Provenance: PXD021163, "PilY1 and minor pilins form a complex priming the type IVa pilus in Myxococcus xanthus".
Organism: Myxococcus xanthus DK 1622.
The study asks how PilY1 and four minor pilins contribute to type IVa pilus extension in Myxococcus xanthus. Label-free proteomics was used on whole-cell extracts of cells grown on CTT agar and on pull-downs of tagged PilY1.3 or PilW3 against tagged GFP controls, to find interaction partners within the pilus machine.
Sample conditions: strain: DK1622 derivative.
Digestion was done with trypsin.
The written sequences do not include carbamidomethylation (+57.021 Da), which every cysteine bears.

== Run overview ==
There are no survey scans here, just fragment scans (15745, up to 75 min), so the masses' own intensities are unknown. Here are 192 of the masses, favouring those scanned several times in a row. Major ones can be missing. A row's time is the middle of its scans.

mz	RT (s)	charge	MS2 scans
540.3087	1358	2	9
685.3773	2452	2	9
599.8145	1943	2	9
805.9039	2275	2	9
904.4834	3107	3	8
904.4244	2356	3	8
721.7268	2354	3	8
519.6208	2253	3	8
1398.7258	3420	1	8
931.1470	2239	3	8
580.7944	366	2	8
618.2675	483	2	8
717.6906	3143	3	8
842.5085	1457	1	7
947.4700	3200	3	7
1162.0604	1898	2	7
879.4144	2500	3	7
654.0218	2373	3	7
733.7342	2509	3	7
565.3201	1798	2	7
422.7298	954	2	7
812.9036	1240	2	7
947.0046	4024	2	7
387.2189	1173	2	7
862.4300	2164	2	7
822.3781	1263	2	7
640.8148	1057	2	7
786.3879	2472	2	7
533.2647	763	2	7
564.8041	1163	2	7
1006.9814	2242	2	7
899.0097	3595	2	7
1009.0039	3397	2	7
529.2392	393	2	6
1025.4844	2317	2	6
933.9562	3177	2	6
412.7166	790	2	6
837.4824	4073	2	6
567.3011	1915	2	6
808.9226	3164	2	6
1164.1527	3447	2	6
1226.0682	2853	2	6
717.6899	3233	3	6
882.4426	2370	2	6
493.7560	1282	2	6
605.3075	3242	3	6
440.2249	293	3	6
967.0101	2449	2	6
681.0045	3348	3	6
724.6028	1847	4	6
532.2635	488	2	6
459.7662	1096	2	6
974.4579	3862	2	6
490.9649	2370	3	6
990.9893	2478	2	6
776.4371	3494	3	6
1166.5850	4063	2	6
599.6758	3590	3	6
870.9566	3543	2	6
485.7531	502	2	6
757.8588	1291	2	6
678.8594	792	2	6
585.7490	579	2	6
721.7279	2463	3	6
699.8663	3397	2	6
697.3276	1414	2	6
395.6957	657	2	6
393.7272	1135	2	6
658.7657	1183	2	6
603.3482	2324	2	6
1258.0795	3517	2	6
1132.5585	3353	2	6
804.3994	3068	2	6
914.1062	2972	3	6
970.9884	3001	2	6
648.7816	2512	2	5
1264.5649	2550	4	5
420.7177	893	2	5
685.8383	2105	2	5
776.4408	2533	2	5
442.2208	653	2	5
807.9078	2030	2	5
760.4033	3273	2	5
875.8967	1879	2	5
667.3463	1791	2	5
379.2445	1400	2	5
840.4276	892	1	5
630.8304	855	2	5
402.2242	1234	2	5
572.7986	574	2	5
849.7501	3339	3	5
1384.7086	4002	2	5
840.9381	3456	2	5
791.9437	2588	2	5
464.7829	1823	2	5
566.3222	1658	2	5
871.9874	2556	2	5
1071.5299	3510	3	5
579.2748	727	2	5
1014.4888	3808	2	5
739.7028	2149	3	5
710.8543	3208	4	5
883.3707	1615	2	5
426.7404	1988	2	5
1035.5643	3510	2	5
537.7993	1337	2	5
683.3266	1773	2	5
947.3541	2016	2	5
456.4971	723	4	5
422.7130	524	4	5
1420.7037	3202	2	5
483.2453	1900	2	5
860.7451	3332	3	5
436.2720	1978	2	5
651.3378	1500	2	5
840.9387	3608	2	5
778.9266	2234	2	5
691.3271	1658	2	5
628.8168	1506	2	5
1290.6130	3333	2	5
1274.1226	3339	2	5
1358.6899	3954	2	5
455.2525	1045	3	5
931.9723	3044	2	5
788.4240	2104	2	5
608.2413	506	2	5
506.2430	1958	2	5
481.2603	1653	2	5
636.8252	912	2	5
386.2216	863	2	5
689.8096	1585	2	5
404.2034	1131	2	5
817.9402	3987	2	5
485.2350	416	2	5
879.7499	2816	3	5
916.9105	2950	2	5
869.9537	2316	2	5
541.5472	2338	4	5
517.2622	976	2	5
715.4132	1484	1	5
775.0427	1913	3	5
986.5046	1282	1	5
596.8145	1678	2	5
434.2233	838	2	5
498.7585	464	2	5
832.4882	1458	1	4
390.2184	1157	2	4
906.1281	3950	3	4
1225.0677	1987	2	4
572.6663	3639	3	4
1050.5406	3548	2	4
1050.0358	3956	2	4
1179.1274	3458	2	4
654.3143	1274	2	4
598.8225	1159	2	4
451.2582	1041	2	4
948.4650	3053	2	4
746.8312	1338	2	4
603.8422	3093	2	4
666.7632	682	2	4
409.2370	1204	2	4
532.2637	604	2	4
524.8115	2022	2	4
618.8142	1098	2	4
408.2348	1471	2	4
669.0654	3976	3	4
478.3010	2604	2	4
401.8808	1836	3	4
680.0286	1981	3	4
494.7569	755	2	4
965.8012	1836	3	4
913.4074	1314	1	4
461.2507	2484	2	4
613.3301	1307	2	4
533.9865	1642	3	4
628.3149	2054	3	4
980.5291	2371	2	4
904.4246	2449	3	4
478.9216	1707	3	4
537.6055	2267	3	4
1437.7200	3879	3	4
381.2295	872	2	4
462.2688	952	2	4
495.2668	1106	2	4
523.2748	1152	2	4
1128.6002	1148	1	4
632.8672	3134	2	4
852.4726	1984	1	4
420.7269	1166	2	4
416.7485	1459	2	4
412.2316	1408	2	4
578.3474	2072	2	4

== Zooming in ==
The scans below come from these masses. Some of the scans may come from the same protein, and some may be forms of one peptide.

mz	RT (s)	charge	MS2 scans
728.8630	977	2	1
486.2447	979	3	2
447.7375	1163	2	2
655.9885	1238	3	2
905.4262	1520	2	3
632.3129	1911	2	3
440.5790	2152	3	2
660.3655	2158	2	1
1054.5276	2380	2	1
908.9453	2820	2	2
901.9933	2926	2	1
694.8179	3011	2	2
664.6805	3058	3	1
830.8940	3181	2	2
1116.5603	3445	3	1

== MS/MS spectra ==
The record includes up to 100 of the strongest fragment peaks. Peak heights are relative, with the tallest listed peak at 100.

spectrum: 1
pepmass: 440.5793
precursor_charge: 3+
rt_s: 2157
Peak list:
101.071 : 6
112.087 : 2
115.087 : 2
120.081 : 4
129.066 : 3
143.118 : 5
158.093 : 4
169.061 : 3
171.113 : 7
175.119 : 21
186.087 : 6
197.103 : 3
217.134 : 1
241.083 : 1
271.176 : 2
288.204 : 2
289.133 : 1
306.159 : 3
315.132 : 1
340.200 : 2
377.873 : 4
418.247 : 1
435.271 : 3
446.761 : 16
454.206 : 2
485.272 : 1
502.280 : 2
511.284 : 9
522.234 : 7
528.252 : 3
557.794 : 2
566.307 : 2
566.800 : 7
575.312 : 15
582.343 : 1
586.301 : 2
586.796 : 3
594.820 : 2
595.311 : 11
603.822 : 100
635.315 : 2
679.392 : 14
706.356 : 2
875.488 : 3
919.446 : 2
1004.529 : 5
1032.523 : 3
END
Assigned peaks: 175.119 (y1), 288.204 (y2), 435.271 (y3), 582.343 (y4), 679.392 (y5), 340.200 (y5²⁺), 418.247 (y6²⁺), 446.761 (y7²⁺), 511.284 (y8²⁺), 575.312 (y9²⁺), 603.822 (y10²⁺), 171.113 (b2), 1032.523 (b9), 158.093 (y1-NH3), 875.488 (y7-NH3), 1004.529 (y8-NH3), 502.280 (y8-H2O²⁺), 566.307 (y9-H2O²⁺), 566.800 (y9-NH3²⁺), 594.820 (y10-H2O²⁺), 595.311 (y10-NH3²⁺), 143.118 (a2), 271.176 (a3), 186.087 (internal-GQ), 315.132 (internal-GQE), 101.071 (immonium Q), 112.087 (immonium R-NH3), 120.081 (immonium F)
Top hit: IGQEGRPFFLR
Assignment confidence: 99%
Source protein: Uncharacterized protein (MXAN_6751, Q1CXK5)

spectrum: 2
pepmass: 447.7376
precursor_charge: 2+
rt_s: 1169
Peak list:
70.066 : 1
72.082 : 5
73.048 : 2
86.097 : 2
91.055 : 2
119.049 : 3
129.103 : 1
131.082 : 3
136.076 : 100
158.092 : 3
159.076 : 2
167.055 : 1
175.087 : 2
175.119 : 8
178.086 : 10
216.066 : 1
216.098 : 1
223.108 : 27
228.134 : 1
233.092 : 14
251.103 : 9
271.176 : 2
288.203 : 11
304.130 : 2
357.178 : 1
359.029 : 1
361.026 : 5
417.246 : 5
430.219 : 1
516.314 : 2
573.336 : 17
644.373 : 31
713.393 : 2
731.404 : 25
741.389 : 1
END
Assigned peaks: 175.119 (y1), 288.203 (y2), 417.246 (y3), 516.314 (y4), 573.336 (y5), 644.373 (y6), 731.404 (y7), 251.103 (b2), 158.092 (y1-NH3), 271.176 (y2-NH3), 713.393 (y7-H2O), 233.092 (b2-H2O), 304.130 (b3-H2O), 223.108 (a2), 131.082 (internal-SA-CO), 159.076 (internal-SA), 216.098 (internal-SAG), 228.134 (internal-AGV), 357.178 (internal-AGVE), 72.082 (immonium V), 86.097 (immonium L/I), 136.076 (immonium Y)
Top hit: YSAGVELR
Assignment confidence: 99%
Source protein: Uncharacterized protein (MXAN_6751, Q1CXK5)

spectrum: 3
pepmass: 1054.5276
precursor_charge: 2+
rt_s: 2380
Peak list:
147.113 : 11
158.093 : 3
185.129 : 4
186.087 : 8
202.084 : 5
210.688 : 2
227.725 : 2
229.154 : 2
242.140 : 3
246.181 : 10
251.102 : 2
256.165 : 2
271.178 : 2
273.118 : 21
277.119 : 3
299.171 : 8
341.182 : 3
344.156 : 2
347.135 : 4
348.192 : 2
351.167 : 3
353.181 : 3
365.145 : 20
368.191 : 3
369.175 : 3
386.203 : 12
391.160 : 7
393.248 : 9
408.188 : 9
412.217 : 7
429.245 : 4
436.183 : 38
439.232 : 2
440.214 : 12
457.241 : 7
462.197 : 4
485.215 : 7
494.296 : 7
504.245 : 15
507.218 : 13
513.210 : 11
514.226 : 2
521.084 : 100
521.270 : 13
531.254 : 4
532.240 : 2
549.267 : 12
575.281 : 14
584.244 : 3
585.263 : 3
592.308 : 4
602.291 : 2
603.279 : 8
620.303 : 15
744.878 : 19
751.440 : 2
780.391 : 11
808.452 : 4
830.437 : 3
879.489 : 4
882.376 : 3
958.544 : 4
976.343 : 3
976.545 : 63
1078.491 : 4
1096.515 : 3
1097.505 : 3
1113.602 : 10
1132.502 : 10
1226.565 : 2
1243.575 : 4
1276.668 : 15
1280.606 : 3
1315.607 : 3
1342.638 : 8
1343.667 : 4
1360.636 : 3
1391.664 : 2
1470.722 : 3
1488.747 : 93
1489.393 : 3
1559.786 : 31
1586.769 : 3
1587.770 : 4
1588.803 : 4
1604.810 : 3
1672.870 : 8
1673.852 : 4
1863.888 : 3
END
Assigned peaks: 147.113 (y1), 246.181 (y2), 393.248 (y3), 494.296 (y4), 751.440 (y7), 808.452 (y8), 879.489 (y9), 976.545 (y10), 1113.602 (y11), 1276.668 (y12), 1488.747 (y14), 744.878 (y14²⁺), 1559.786 (y15), 780.391 (y15²⁺), 1672.870 (y16), 251.102 (b2), 365.145 (b3), 436.183 (b4), 549.267 (b5), 620.303 (b6), 1132.502 (b10), 229.154 (y2-NH3), 958.544 (y10-H2O), 1470.722 (y14-H2O), 347.135 (b3-H2O), 531.254 (b5-H2O), 532.240 (b5-NH3), 602.291 (b6-H2O), 603.279 (b6-NH3), 408.188 (a4), 521.270 (a5), 592.308 (a6), 158.093 (internal-NA-CO), 185.129 (internal-AL), 186.087 (internal-NA), 202.084 (internal-SN), 256.165 (internal-ALA), 273.118 (internal-SNA), 299.171 (internal-NAL), 348.192 (internal-TFV), 386.203 (internal-SNAL), 513.210 (internal-PDYH)
Top hit: YSNALAPDYHPAGGSLTFVK
Assignment confidence: 99%
Source protein: Uncharacterized protein (MXAN_6751, Q1CXK5)

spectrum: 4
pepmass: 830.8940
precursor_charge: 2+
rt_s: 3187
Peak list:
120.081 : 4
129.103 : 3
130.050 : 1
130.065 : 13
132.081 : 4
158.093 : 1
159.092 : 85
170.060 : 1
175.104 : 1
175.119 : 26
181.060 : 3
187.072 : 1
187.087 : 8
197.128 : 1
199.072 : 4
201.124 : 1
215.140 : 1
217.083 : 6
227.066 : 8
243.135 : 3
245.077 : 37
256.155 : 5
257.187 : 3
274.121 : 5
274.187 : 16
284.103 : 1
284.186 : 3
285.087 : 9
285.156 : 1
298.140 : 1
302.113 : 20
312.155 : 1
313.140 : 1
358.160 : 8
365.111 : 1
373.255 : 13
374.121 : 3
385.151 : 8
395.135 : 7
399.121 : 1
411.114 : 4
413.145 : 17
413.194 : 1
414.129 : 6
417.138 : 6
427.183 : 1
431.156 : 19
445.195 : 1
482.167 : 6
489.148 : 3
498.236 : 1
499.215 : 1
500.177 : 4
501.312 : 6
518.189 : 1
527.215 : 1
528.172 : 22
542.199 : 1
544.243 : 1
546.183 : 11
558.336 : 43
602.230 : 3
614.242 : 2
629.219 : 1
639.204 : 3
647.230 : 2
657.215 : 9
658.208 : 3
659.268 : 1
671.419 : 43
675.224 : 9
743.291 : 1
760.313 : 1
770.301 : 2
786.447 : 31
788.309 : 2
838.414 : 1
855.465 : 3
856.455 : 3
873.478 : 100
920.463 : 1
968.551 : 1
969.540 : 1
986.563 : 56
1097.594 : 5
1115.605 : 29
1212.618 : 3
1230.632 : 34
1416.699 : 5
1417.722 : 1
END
Assigned peaks: 175.119 (y1), 274.187 (y2), 373.255 (y3), 501.312 (y4), 558.336 (y5), 671.419 (y6), 786.447 (y7), 873.478 (y8), 986.563 (y9), 1115.605 (y10), 1230.632 (y11), 1416.699 (y12), 245.077 (b2), 431.156 (b3), 546.183 (b4), 675.224 (b5), 788.309 (b6), 158.093 (y1-NH3), 855.465 (y8-H2O), 856.455 (y8-NH3), 968.551 (y9-H2O), 969.540 (y9-NH3), 1097.594 (y10-H2O), 1212.618 (y11-H2O), 227.066 (b2-H2O), 413.145 (b3-H2O), 528.172 (b4-H2O), 657.215 (b5-H2O), 770.301 (b6-H2O), 217.083 (a2), 518.189 (a4), 647.230 (a5), 760.313 (a6), 201.124 (internal-LS), 215.140 (internal-EL-CO), 243.135 (internal-EL), 274.121 (internal-DW-CO), 285.156 (internal-GQV), 302.113 (internal-DW), 358.160 (internal-DEL), 417.138 (internal-DWD), 445.195 (internal-DELS), 544.243 (internal-WDEL), 159.092 (immonium W)
Top hit: EDWDELSDLGQVVR
Assignment confidence: 99%
Source protein: Uncharacterized protein (MXAN_6751, Q1CXK5)

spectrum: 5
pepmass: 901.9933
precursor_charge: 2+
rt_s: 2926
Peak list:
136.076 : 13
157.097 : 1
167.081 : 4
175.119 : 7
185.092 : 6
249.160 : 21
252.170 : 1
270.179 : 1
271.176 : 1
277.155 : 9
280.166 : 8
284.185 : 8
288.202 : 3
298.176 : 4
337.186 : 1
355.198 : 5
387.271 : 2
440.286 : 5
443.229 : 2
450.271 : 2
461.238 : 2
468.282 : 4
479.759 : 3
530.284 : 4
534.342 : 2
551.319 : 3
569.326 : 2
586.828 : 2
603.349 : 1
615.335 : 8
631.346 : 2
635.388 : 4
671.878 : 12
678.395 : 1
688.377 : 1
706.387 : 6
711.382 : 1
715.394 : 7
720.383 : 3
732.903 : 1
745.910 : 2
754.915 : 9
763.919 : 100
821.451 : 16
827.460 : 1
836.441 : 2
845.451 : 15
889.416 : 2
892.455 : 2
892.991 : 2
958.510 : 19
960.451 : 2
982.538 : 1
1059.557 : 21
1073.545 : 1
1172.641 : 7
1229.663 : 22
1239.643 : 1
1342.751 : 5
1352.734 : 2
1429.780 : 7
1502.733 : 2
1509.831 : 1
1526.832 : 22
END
Assigned peaks: 175.119 (y1), 288.202 (y2), 387.271 (y3), 534.342 (y4), 635.388 (y5), 821.451 (y7), 958.510 (y8), 479.759 (y8²⁺), 1059.557 (y9), 530.284 (y9²⁺), 1172.641 (y10), 586.828 (y10²⁺), 1229.663 (y11), 615.335 (y11²⁺), 1342.751 (y12), 671.878 (y12²⁺), 1429.780 (y13), 715.394 (y13²⁺), 1526.832 (y14), 763.919 (y14²⁺), 845.451 (y15²⁺), 277.155 (b2), 461.238 (b4), 631.346 (b6), 982.538 (b9), 271.176 (y2-NH3), 706.387 (y13-H2O²⁺), 754.915 (y14-H2O²⁺), 836.441 (y15-H2O²⁺), 443.229 (b4-H2O), 827.460 (b8-H2O), 249.160 (a2), 603.349 (a6), 892.991 (parent-H2O²⁺), 157.097 (internal-PS-CO), 167.081 (internal-PS-H2O), 185.092 (internal-PS), 280.166 (internal-PSL-H2O), 298.176 (internal-PSL), 355.198 (internal-PSLG), 468.282 (internal-PSLGL), 569.326 (internal-PSLGLT), 136.076 (immonium Y)
Top hit: IYPSLGLTHGETFVLR
Assignment confidence: 99%
Source protein: Uncharacterized protein (MXAN_6751, Q1CXK5)

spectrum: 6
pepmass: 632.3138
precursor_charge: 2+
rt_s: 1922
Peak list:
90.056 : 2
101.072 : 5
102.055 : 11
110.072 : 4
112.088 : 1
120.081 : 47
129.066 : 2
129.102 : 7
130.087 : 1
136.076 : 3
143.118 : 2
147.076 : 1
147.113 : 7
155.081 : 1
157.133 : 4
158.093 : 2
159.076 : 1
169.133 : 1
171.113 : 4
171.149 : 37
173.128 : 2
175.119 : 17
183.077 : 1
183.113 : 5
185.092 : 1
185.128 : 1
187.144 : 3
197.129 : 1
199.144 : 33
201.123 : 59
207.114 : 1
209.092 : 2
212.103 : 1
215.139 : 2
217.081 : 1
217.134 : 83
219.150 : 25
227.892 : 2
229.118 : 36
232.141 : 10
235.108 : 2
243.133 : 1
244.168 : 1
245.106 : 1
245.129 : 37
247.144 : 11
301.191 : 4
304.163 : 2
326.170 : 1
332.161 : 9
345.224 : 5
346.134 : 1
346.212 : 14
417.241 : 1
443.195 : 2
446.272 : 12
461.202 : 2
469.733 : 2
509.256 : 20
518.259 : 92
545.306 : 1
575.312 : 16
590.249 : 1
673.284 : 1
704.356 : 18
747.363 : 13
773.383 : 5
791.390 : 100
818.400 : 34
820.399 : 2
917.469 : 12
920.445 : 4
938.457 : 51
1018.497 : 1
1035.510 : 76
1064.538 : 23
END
Assigned peaks: 175.119 (y1), 232.141 (y2), 345.224 (y3), 446.272 (y4), 575.312 (y5), 704.356 (y6), 791.390 (y7), 938.457 (y8), 469.733 (y8²⁺), 1035.510 (y9), 518.259 (y9²⁺), 229.118 (b2), 326.170 (b3), 158.093 (y1-NH3), 773.383 (y7-H2O), 920.445 (y8-H2O), 509.256 (y9-H2O²⁺), 201.123 (a2), 143.118 (internal-LG-CO), 171.113 (internal-LG), 187.144 (internal-TL-CO), 197.129 (internal-TL-H2O), 207.114 (internal-FS-CO), 215.139 (internal-TL), 217.081 (internal-SE), 217.134 (internal-PF-CO), 235.108 (internal-FS), 245.129 (internal-PF), 332.161 (internal-PFS), 461.202 (internal-EPFS), 590.249 (internal-PFSEE), 102.055 (immonium E), 112.088 (immonium R-NH3), 120.081 (immonium F)
Top hit: VEPFSEETLGR
Assignment confidence: 99%
Source protein: Uncharacterized protein (MXAN_6751, Q1CXK5)

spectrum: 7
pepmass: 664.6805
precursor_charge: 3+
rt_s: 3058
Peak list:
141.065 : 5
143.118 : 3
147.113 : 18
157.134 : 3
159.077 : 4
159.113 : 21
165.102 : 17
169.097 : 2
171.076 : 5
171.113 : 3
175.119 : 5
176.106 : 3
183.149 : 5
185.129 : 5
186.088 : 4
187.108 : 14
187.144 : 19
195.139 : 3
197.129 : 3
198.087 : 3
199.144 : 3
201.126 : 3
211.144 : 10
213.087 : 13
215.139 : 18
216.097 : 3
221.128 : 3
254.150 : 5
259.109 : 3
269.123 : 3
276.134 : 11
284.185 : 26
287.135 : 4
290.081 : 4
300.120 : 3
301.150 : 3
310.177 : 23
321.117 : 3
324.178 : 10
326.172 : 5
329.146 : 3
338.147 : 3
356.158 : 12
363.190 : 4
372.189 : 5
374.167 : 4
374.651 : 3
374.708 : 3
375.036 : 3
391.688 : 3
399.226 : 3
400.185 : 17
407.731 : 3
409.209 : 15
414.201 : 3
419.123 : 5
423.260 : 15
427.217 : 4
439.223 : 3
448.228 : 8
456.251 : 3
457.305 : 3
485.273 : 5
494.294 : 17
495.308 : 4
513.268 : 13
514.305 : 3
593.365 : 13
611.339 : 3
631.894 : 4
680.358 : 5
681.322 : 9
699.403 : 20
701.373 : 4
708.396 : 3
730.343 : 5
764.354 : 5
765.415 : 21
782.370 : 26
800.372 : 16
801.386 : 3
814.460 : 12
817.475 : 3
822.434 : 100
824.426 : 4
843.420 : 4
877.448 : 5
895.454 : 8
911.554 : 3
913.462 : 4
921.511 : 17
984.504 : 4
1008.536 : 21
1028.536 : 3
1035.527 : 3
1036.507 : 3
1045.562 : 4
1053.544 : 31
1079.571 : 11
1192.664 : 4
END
Assigned peaks: 147.113 (y1), 310.177 (y2), 423.260 (y3), 494.294 (y4), 593.365 (y5), 708.396 (y6), 765.415 (y7), 822.434 (y8), 921.511 (y9), 1008.536 (y10), 1079.571 (y11), 1192.664 (y12), 186.088 (b3), 287.135 (b4), 374.167 (b5), 800.372 (b9), 913.462 (b10), 984.504 (b11), 269.123 (b4-H2O), 356.158 (b5-H2O), 681.322 (b8-H2O), 782.370 (b9-H2O), 895.454 (b10-H2O), 141.065 (internal-GT-H2O), 143.118 (internal-VA-CO), 157.134 (internal-LA-CO), 159.077 (internal-GT), 159.113 (internal-SV-CO), 169.097 (internal-SV-H2O), 171.113 (internal-VA), 185.129 (internal-LA), 187.108 (internal-SV), 187.144 (internal-LT-CO), 197.129 (internal-LT-H2O), 198.087 (internal-GGT-H2O), 213.087 (internal-PD), 215.139 (internal-LT), 216.097 (internal-GGT), 300.120 (internal-SPD), 301.150 (internal-SVGG), 326.172 (internal-PDL), 329.146 (internal-VGGD), 399.226 (internal-DVAL), 427.217 (internal-PDLT), 611.339 (internal-PDLTLA)
Top hit: AGGTSPDLTLASVGGDVALYK
Assignment confidence: 99%
Source protein: Uncharacterized protein (MXAN_6751, Q1CXK5)

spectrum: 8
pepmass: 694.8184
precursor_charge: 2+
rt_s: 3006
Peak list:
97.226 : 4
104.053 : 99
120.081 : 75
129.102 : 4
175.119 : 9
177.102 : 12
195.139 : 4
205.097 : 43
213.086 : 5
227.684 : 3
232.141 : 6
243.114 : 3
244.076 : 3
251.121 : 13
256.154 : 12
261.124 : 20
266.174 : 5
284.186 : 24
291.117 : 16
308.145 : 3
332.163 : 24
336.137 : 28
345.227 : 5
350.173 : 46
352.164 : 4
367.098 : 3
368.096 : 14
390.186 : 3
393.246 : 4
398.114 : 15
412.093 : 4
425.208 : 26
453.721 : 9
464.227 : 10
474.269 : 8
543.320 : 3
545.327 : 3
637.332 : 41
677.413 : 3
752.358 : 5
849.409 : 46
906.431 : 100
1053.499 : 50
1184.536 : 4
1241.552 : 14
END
Assigned peaks: 175.119 (y1), 232.141 (y2), 345.227 (y3), 474.269 (y4), 637.332 (y5), 752.358 (y6), 849.409 (y7), 425.208 (y7²⁺), 906.431 (y8), 453.721 (y8²⁺), 1053.499 (y9), 1184.536 (y10), 1241.552 (y11), 205.097 (b2), 336.137 (b3), 177.102 (a2), 308.145 (a3), 213.086 (internal-PD), 104.053 (immonium M), 120.081 (immonium F)
Top hit: FGMFGPDYELGR
Assignment confidence: 99%
Source protein: Uncharacterized protein (MXAN_6751, Q1CXK5)

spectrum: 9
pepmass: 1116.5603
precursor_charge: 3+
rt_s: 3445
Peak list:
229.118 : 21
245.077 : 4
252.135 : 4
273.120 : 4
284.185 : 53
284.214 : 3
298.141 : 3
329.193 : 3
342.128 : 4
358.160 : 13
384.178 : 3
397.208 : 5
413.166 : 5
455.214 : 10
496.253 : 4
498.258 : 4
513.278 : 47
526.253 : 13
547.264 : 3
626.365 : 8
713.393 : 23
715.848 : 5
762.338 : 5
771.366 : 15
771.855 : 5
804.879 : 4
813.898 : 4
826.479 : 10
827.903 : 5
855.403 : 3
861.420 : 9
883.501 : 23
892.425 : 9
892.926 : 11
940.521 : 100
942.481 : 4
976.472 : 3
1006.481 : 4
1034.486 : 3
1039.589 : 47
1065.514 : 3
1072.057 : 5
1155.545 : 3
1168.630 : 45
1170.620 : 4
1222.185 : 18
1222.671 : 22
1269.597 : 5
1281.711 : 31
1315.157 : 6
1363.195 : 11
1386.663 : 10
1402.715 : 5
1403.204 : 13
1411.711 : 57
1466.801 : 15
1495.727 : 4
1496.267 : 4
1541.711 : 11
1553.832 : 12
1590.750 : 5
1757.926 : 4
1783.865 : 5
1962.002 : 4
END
Assigned peaks: 329.193 (y3), 513.278 (y5), 626.365 (y6), 713.393 (y7), 826.479 (y8), 883.501 (y9), 940.521 (y10), 1039.589 (y11), 1168.630 (y12), 1281.711 (y13), 1466.801 (y15), 1553.832 (y16), 1757.926 (y18), 1962.002 (y20), 1363.195 (y29²⁺), 1411.711 (y30²⁺), 229.118 (b2), 358.160 (b3), 455.214 (b4), 526.253 (b5), 1386.663 (b15), 1590.750 (b17), 496.253 (y5-NH3), 1402.715 (y30-H2O²⁺), 1403.204 (y30-NH3²⁺), 1155.545 (b12-H2O), 1269.597 (b14-H2O), 498.258 (a5), 245.077 (internal-DE), 252.135 (internal-PPG), 273.120 (internal-SGQ), 298.141 (internal-EPA), 342.128 (internal-DEP), 413.166 (internal-DEPA), 547.264 (internal-PPGSAH)
Top hit: LDEPAPPGSAHTGGVGFGFSGQLEVGGLSLPSGPR
Assignment confidence: 99%
Source protein: Uncharacterized protein (MXAN_6751, Q1CXK5)

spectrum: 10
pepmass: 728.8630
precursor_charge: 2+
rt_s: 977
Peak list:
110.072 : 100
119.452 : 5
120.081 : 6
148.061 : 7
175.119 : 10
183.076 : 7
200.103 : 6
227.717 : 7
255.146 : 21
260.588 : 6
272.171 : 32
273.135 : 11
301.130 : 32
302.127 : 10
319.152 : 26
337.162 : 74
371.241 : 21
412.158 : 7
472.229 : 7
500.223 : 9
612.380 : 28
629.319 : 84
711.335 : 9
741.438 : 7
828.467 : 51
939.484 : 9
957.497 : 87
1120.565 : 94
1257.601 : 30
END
Assigned peaks: 175.119 (y1), 272.171 (y2), 371.241 (y3), 612.380 (y6), 741.438 (y7), 828.467 (y8), 957.497 (y9), 1120.565 (y10), 1257.601 (y11), 629.319 (y11²⁺), 200.103 (b2), 337.162 (b3), 500.223 (b4), 255.146 (y2-NH3), 939.484 (y9-H2O), 183.076 (b2-NH3), 319.152 (b3-H2O), 472.229 (a4), 273.135 (internal-HY-CO), 301.130 (internal-HY), 110.072 (immonium H)
Top hit: AQHYESEGAIVPR
Assignment confidence: 99%
Source protein: DUF4920 domain-containing protein (MXAN_1455, Q1DCB1)

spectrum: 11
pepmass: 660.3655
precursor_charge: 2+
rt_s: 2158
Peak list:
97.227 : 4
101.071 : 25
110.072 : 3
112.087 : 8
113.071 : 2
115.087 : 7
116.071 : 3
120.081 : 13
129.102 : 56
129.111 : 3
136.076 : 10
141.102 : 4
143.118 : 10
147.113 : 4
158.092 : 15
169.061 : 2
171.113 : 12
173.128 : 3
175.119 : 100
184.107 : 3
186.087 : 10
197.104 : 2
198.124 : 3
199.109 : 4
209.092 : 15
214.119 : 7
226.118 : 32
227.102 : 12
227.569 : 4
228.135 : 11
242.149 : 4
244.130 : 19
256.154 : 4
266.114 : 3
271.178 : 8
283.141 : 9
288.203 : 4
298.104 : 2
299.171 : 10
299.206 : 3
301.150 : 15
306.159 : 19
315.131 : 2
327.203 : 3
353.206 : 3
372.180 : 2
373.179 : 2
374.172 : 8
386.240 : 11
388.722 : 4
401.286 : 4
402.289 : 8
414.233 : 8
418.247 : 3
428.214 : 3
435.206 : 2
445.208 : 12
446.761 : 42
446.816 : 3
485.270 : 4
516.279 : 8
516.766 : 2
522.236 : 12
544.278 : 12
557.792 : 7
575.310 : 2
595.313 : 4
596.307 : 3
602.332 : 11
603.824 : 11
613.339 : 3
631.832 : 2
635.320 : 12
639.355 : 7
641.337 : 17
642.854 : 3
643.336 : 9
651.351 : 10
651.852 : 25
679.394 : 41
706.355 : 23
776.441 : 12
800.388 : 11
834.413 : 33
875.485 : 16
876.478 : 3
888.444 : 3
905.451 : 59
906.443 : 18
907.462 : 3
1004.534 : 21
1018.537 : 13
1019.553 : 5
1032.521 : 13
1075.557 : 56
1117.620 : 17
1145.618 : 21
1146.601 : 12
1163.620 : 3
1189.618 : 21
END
Same neutral mass as scan 1, in a different charge state and at about the same time. Recurring here: scan 1's b9, y1, y2, y5, y6²⁺, y7²⁺, y9²⁺ and y10²⁺.
Assigned peaks: 175.119 (y1), 288.203 (y2), 679.394 (y5), 418.247 (y6²⁺), 446.761 (y7²⁺), 575.310 (y9²⁺), 603.824 (y10²⁺), 171.113 (b2), 299.171 (b3), 428.214 (b4), 641.337 (b6), 1032.521 (b9), 516.766 (b9²⁺), 1145.618 (b10), 158.092 (y1-NH3), 875.485 (y7-NH3), 1004.534 (y8-NH3), 1189.618 (y10-NH3), 595.313 (y10-NH3²⁺), 143.118 (a2), 271.178 (a3), 613.339 (a6), 1117.620 (a10), 651.351 (parent-H2O²⁺), 651.852 (parent-NH3²⁺), 315.131 (internal-GQE), 101.071 (immonium Q), 112.087 (immonium R-NH3), 120.081 (immonium F)
Top hit: IGQEGRPFFLR
Assignment confidence: 99%
Source protein: Uncharacterized protein (MXAN_6751, Q1CXK5)

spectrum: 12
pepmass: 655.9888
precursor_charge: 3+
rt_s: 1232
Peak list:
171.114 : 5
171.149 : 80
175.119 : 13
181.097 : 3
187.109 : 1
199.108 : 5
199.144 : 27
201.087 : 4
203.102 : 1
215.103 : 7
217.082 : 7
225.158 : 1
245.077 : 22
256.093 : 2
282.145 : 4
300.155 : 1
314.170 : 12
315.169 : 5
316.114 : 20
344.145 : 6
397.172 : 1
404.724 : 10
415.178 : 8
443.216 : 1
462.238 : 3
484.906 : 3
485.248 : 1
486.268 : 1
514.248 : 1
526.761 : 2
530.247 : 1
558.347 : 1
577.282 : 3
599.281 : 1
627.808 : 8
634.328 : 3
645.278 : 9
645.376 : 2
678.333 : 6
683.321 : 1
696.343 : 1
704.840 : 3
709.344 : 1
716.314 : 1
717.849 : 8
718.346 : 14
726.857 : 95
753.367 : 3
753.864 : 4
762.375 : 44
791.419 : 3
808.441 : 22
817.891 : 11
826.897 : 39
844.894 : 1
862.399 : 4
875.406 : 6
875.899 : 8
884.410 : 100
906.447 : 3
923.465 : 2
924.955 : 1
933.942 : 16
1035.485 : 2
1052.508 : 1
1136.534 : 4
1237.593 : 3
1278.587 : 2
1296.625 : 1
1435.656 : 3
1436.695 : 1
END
Assigned peaks: 175.119 (y1), 558.347 (y5), 645.376 (y6), 808.441 (y7), 404.724 (y7²⁺), 923.465 (y8), 462.238 (y8²⁺), 1052.508 (y9), 526.761 (y9²⁺), 577.282 (y10²⁺), 627.808 (y11²⁺), 678.333 (y12²⁺), 726.857 (y13²⁺), 762.375 (y14²⁺), 826.897 (y15²⁺), 884.410 (y16²⁺), 933.942 (y17²⁺), 199.144 (b2), 314.170 (b3), 443.216 (b4), 514.248 (b5), 791.419 (y7-NH3), 906.447 (y8-NH3), 1035.485 (y9-NH3), 1136.534 (y10-NH3), 1237.593 (y11-NH3), 717.849 (y13-H2O²⁺), 718.346 (y13-NH3²⁺), 753.367 (y14-H2O²⁺), 753.864 (y14-NH3²⁺), 817.891 (y15-H2O²⁺), 875.406 (y16-H2O²⁺), 875.899 (y16-NH3²⁺), 171.149 (a2), 171.114 (internal-GL), 181.097 (internal-PT-H2O), 187.109 (internal-VD-CO), 199.108 (internal-PT), 201.087 (internal-EA), 203.102 (internal-TT), 215.103 (internal-VD), 217.082 (internal-DE-CO), 245.077 (internal-DE), 282.145 (internal-PTT-H2O), 300.155 (internal-PTT), 315.169 (internal-SGGL), 316.114 (internal-DEA), 344.145 (internal-VDE), 530.247 (internal-PTTTE)
Top hit: VVDEAPTTTEDYSGGLRR
Assignment confidence: 50%
Also possible: VVDEAPTTTEDYSGGIRR [50%]
These differ only by I and L, which have the same mass.
Source protein: Uncharacterized protein (MXAN_6751, Q1CXK5)

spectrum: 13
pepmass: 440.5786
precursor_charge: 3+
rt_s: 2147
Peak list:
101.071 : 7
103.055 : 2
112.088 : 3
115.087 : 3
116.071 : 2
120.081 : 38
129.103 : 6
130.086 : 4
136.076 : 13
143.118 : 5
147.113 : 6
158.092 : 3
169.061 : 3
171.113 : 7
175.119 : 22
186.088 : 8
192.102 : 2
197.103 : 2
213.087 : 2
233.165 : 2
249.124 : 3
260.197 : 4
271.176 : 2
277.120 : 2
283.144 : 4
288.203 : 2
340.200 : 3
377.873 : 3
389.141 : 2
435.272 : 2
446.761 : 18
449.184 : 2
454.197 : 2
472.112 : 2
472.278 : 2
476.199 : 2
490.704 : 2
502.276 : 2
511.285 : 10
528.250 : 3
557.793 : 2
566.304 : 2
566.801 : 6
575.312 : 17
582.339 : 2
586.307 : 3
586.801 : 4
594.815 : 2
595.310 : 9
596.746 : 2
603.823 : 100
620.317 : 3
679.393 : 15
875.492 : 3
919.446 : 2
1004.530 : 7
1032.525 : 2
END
Same precursor as scan 1 and at about the same time. The peaks in common include that scan's y3, y4, y5, y5²⁺, y7²⁺, y8²⁺, y9²⁺ and y10²⁺.
Assigned peaks: 175.119 (y1), 288.203 (y2), 435.272 (y3), 582.339 (y4), 679.393 (y5), 340.200 (y5²⁺), 446.761 (y7²⁺), 511.285 (y8²⁺), 575.312 (y9²⁺), 603.823 (y10²⁺), 171.113 (b2), 1032.525 (b9), 158.092 (y1-NH3), 875.492 (y7-NH3), 1004.530 (y8-NH3), 502.276 (y8-H2O²⁺), 566.304 (y9-H2O²⁺), 566.801 (y9-NH3²⁺), 594.815 (y10-H2O²⁺), 595.310 (y10-NH3²⁺), 143.118 (a2), 271.176 (a3), 186.088 (internal-GQ), 101.071 (immonium Q), 112.088 (immonium R-NH3), 120.081 (immonium F)
Top hit: IGQEGRPFFLR
Assignment confidence: 99%
Source protein: Uncharacterized protein (MXAN_6751, Q1CXK5)

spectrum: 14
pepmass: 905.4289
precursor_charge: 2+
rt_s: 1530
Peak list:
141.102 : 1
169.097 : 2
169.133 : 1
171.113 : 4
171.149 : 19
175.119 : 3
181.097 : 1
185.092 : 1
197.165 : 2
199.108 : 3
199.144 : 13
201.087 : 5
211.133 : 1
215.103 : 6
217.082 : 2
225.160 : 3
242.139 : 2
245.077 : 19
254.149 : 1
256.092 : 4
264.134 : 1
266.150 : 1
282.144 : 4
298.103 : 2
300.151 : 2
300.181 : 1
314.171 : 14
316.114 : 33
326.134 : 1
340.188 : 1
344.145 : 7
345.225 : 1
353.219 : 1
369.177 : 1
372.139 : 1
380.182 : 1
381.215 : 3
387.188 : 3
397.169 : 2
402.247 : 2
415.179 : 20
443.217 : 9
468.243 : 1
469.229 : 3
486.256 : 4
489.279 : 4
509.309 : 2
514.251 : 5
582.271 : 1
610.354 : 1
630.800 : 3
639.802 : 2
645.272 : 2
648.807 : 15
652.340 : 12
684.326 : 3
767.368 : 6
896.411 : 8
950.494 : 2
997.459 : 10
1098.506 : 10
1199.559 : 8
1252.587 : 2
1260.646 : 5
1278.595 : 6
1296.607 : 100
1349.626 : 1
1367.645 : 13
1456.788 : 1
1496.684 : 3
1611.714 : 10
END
Assigned peaks: 175.119 (y1), 345.225 (y3), 402.247 (y4), 489.279 (y5), 652.340 (y6), 767.368 (y7), 896.411 (y8), 997.459 (y9), 1098.506 (y10), 1199.559 (y11), 1296.607 (y12), 648.807 (y12²⁺), 1367.645 (y13), 684.326 (y13²⁺), 1496.684 (y14), 1611.714 (y15), 199.144 (b2), 314.171 (b3), 443.217 (b4), 514.251 (b5), 1278.595 (y12-H2O), 639.802 (y12-H2O²⁺), 1349.626 (y13-H2O), 171.149 (a2), 486.256 (a5), 141.102 (internal-AP-CO), 169.097 (internal-AP), 171.113 (internal-GL), 181.097 (internal-PT-H2O), 199.108 (internal-PT), 201.087 (internal-EA), 215.103 (internal-VD), 217.082 (internal-DE-CO), 245.077 (internal-DE), 298.103 (internal-DEA-H2O), 316.114 (internal-DEA), 326.134 (internal-VDE-H2O), 344.145 (internal-VDE), 415.179 (internal-VDEA), 645.272 (internal-PTTTED)
Top hit: VVDEAPTTTEDYSGGLR
Assignment confidence: 50%
Also possible: VVDEAPTTTEDYSGGIR [50%]
These differ only by I and L, which have the same mass.
Source protein: Uncharacterized protein (MXAN_6751, Q1CXK5)

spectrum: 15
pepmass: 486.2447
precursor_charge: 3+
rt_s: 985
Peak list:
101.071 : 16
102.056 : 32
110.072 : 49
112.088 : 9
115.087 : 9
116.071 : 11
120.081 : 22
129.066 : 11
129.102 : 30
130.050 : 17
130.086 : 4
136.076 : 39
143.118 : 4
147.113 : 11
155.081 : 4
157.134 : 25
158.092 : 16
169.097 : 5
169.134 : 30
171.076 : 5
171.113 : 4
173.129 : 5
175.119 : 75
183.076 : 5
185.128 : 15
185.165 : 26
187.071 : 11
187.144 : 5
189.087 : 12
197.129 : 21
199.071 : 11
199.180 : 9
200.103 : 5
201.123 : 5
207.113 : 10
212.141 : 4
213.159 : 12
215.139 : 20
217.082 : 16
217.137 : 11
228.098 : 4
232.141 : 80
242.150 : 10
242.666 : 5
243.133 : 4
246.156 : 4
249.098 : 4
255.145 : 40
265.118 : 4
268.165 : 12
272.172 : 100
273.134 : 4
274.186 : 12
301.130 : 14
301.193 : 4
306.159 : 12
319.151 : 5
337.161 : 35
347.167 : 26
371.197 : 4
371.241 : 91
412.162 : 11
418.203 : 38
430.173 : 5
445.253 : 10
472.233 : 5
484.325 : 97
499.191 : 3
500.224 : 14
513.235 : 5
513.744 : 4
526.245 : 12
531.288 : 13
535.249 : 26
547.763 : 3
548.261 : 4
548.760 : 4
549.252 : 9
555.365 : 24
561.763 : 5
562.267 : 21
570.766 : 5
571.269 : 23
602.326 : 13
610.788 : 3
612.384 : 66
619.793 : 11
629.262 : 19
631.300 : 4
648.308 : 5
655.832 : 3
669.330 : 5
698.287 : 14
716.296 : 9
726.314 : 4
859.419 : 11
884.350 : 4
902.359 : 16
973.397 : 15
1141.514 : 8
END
Same neutral mass as scan 10, in a different charge state and at about the same time. Recurring here: that scan's b2, b3, b4, y1, y2, y3 and y6.
Assigned peaks: 175.119 (y1), 272.172 (y2), 371.241 (y3), 484.325 (y4), 242.666 (y4²⁺), 555.365 (y5), 612.384 (y6), 200.103 (b2), 337.161 (b3), 500.224 (b4), 629.262 (b5), 716.296 (b6), 902.359 (b8), 973.397 (b9), 158.092 (y1-NH3), 255.145 (y2-NH3), 183.076 (b2-NH3), 319.151 (b3-H2O), 698.287 (b6-H2O), 884.350 (b8-H2O), 472.233 (a4), 129.066 (internal-GA), 157.134 (internal-AI-CO), 169.134 (internal-VP-CO), 185.128 (internal-AI), 185.165 (internal-IV-CO), 187.071 (internal-EG), 189.087 (internal-ES-CO), 197.129 (internal-VP), 199.071 (internal-ES-H2O), 213.159 (internal-IV), 217.082 (internal-ES), 242.150 (internal-GAI), 273.134 (internal-HY-CO), 301.130 (internal-HY), 412.162 (internal-HYE-H2O), 430.173 (internal-HYE), 101.071 (immonium Q), 102.056 (immonium E), 110.072 (immonium H), 112.088 (immonium R-NH3), 136.076 (immonium Y)
Top hit: AQHYESEGAIVPR
Assignment confidence: 99%
Source protein: DUF4920 domain-containing protein (MXAN_1455, Q1DCB1)
Apparently also in the isolation window: LTSEERDHTAPVALADGR/4 at m/z 485.25, with 215.139 (b2), 232.141 (y2), 347.167 (y3), 418.203 (y4), 531.288 (y5), 602.326 (y6)

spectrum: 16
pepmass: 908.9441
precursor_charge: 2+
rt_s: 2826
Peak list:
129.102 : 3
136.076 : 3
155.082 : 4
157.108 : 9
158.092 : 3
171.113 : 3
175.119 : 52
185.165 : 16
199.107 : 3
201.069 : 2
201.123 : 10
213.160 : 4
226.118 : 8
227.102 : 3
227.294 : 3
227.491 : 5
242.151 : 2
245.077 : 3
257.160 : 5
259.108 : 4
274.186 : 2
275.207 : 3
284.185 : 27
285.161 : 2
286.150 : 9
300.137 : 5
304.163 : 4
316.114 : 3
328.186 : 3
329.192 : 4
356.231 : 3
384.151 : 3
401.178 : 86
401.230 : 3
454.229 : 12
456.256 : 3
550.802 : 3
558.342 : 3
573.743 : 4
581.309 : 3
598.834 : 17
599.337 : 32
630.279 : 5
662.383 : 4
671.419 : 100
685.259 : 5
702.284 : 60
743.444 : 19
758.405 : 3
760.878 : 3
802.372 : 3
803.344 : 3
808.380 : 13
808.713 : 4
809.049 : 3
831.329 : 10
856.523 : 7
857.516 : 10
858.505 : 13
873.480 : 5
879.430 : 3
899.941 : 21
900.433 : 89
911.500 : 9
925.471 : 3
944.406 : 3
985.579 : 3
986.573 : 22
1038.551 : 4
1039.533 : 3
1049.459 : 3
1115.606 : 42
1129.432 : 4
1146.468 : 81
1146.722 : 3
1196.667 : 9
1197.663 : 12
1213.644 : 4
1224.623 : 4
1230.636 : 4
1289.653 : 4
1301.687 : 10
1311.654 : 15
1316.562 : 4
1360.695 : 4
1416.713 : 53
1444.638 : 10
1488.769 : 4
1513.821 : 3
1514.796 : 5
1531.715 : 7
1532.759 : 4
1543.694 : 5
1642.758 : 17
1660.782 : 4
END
Compared with scan 4, this peptide measures about 156.10 Da heavier. The peaks in common include scan 4's y2, y5, y6, y8, y9, y10, y11 and y12. Shifted by that mass: that scan's b2 to 401.178 (b3 here), b4 to 702.284 (b5 here), b5 to 831.329 (b6 here), b6 to 944.406 (b7 here).
Assigned peaks: 175.119 (y1), 274.186 (y2), 558.342 (y5), 671.419 (y6), 873.480 (y8), 986.573 (y9), 1115.606 (y10), 1230.636 (y11), 1416.713 (y12), 1531.715 (y13), 1660.782 (y14), 286.150 (b2), 401.178 (b3), 702.284 (b5), 831.329 (b6), 944.406 (b7), 1146.468 (b9), 573.743 (b9²⁺), 630.279 (b10²⁺), 1316.562 (b11), 1444.638 (b12), 1543.694 (b13), 1642.758 (b14), 157.108 (y1-H2O), 158.092 (y1-NH3), 257.160 (y2-NH3), 356.231 (y3-NH3), 384.151 (b3-NH3), 685.259 (b5-NH3), 1129.432 (b9-NH3), 899.941 (parent-H2O²⁺), 900.433 (parent-NH3²⁺), 171.113 (internal-LG), 201.123 (internal-LS), 245.077 (internal-ED)
Top hit: REDWDELSDLGQVVR
Assignment confidence: 99%
Source protein: Uncharacterized protein (MXAN_6751, Q1CXK5)

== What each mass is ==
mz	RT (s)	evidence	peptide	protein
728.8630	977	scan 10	AQHYESEGAIVPR	DUF4920 domain-containing protein (Q1DCB1)
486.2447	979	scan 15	AQHYESEGAIVPR	DUF4920 domain-containing protein (Q1DCB1)
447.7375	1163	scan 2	YSAGVELR	Uncharacterized protein (Q1CXK5)
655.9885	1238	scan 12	VVDEAPTTTEDYSGGLRR (I or L uncertain)	Uncharacterized protein (Q1CXK5)
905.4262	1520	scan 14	VVDEAPTTTEDYSGGLR (I or L uncertain)	Uncharacterized protein (Q1CXK5)
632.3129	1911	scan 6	VEPFSEETLGR	Uncharacterized protein (Q1CXK5)
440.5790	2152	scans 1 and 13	IGQEGRPFFLR	Uncharacterized protein (Q1CXK5)
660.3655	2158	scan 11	IGQEGRPFFLR	Uncharacterized protein (Q1CXK5)
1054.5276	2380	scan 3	YSNALAPDYHPAGGSLTFVK	Uncharacterized protein (Q1CXK5)
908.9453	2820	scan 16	REDWDELSDLGQVVR	Uncharacterized protein (Q1CXK5)
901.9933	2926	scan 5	IYPSLGLTHGETFVLR	Uncharacterized protein (Q1CXK5)
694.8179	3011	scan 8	FGMFGPDYELGR	Uncharacterized protein (Q1CXK5)
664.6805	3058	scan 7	AGGTSPDLTLASVGGDVALYK	Uncharacterized protein (Q1CXK5)
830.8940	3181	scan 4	EDWDELSDLGQVVR	Uncharacterized protein (Q1CXK5)
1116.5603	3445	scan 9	LDEPAPPGSAHTGGVGFGFSGQLEVGGLSLPSGPR	Uncharacterized protein (Q1CXK5)

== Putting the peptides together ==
- Scans 1, 2, 3, 4, 5, 6, 7, 8, 9, 11, 12, 13, 14 and 16: 12 peptides of Uncharacterized protein (MXAN_6751, Q1CXK5). These scans cover residues 47-81, 91-106, 115-146, 150-171, 178-197, 250-270, 327-338 and 422-429 of its 470 residues.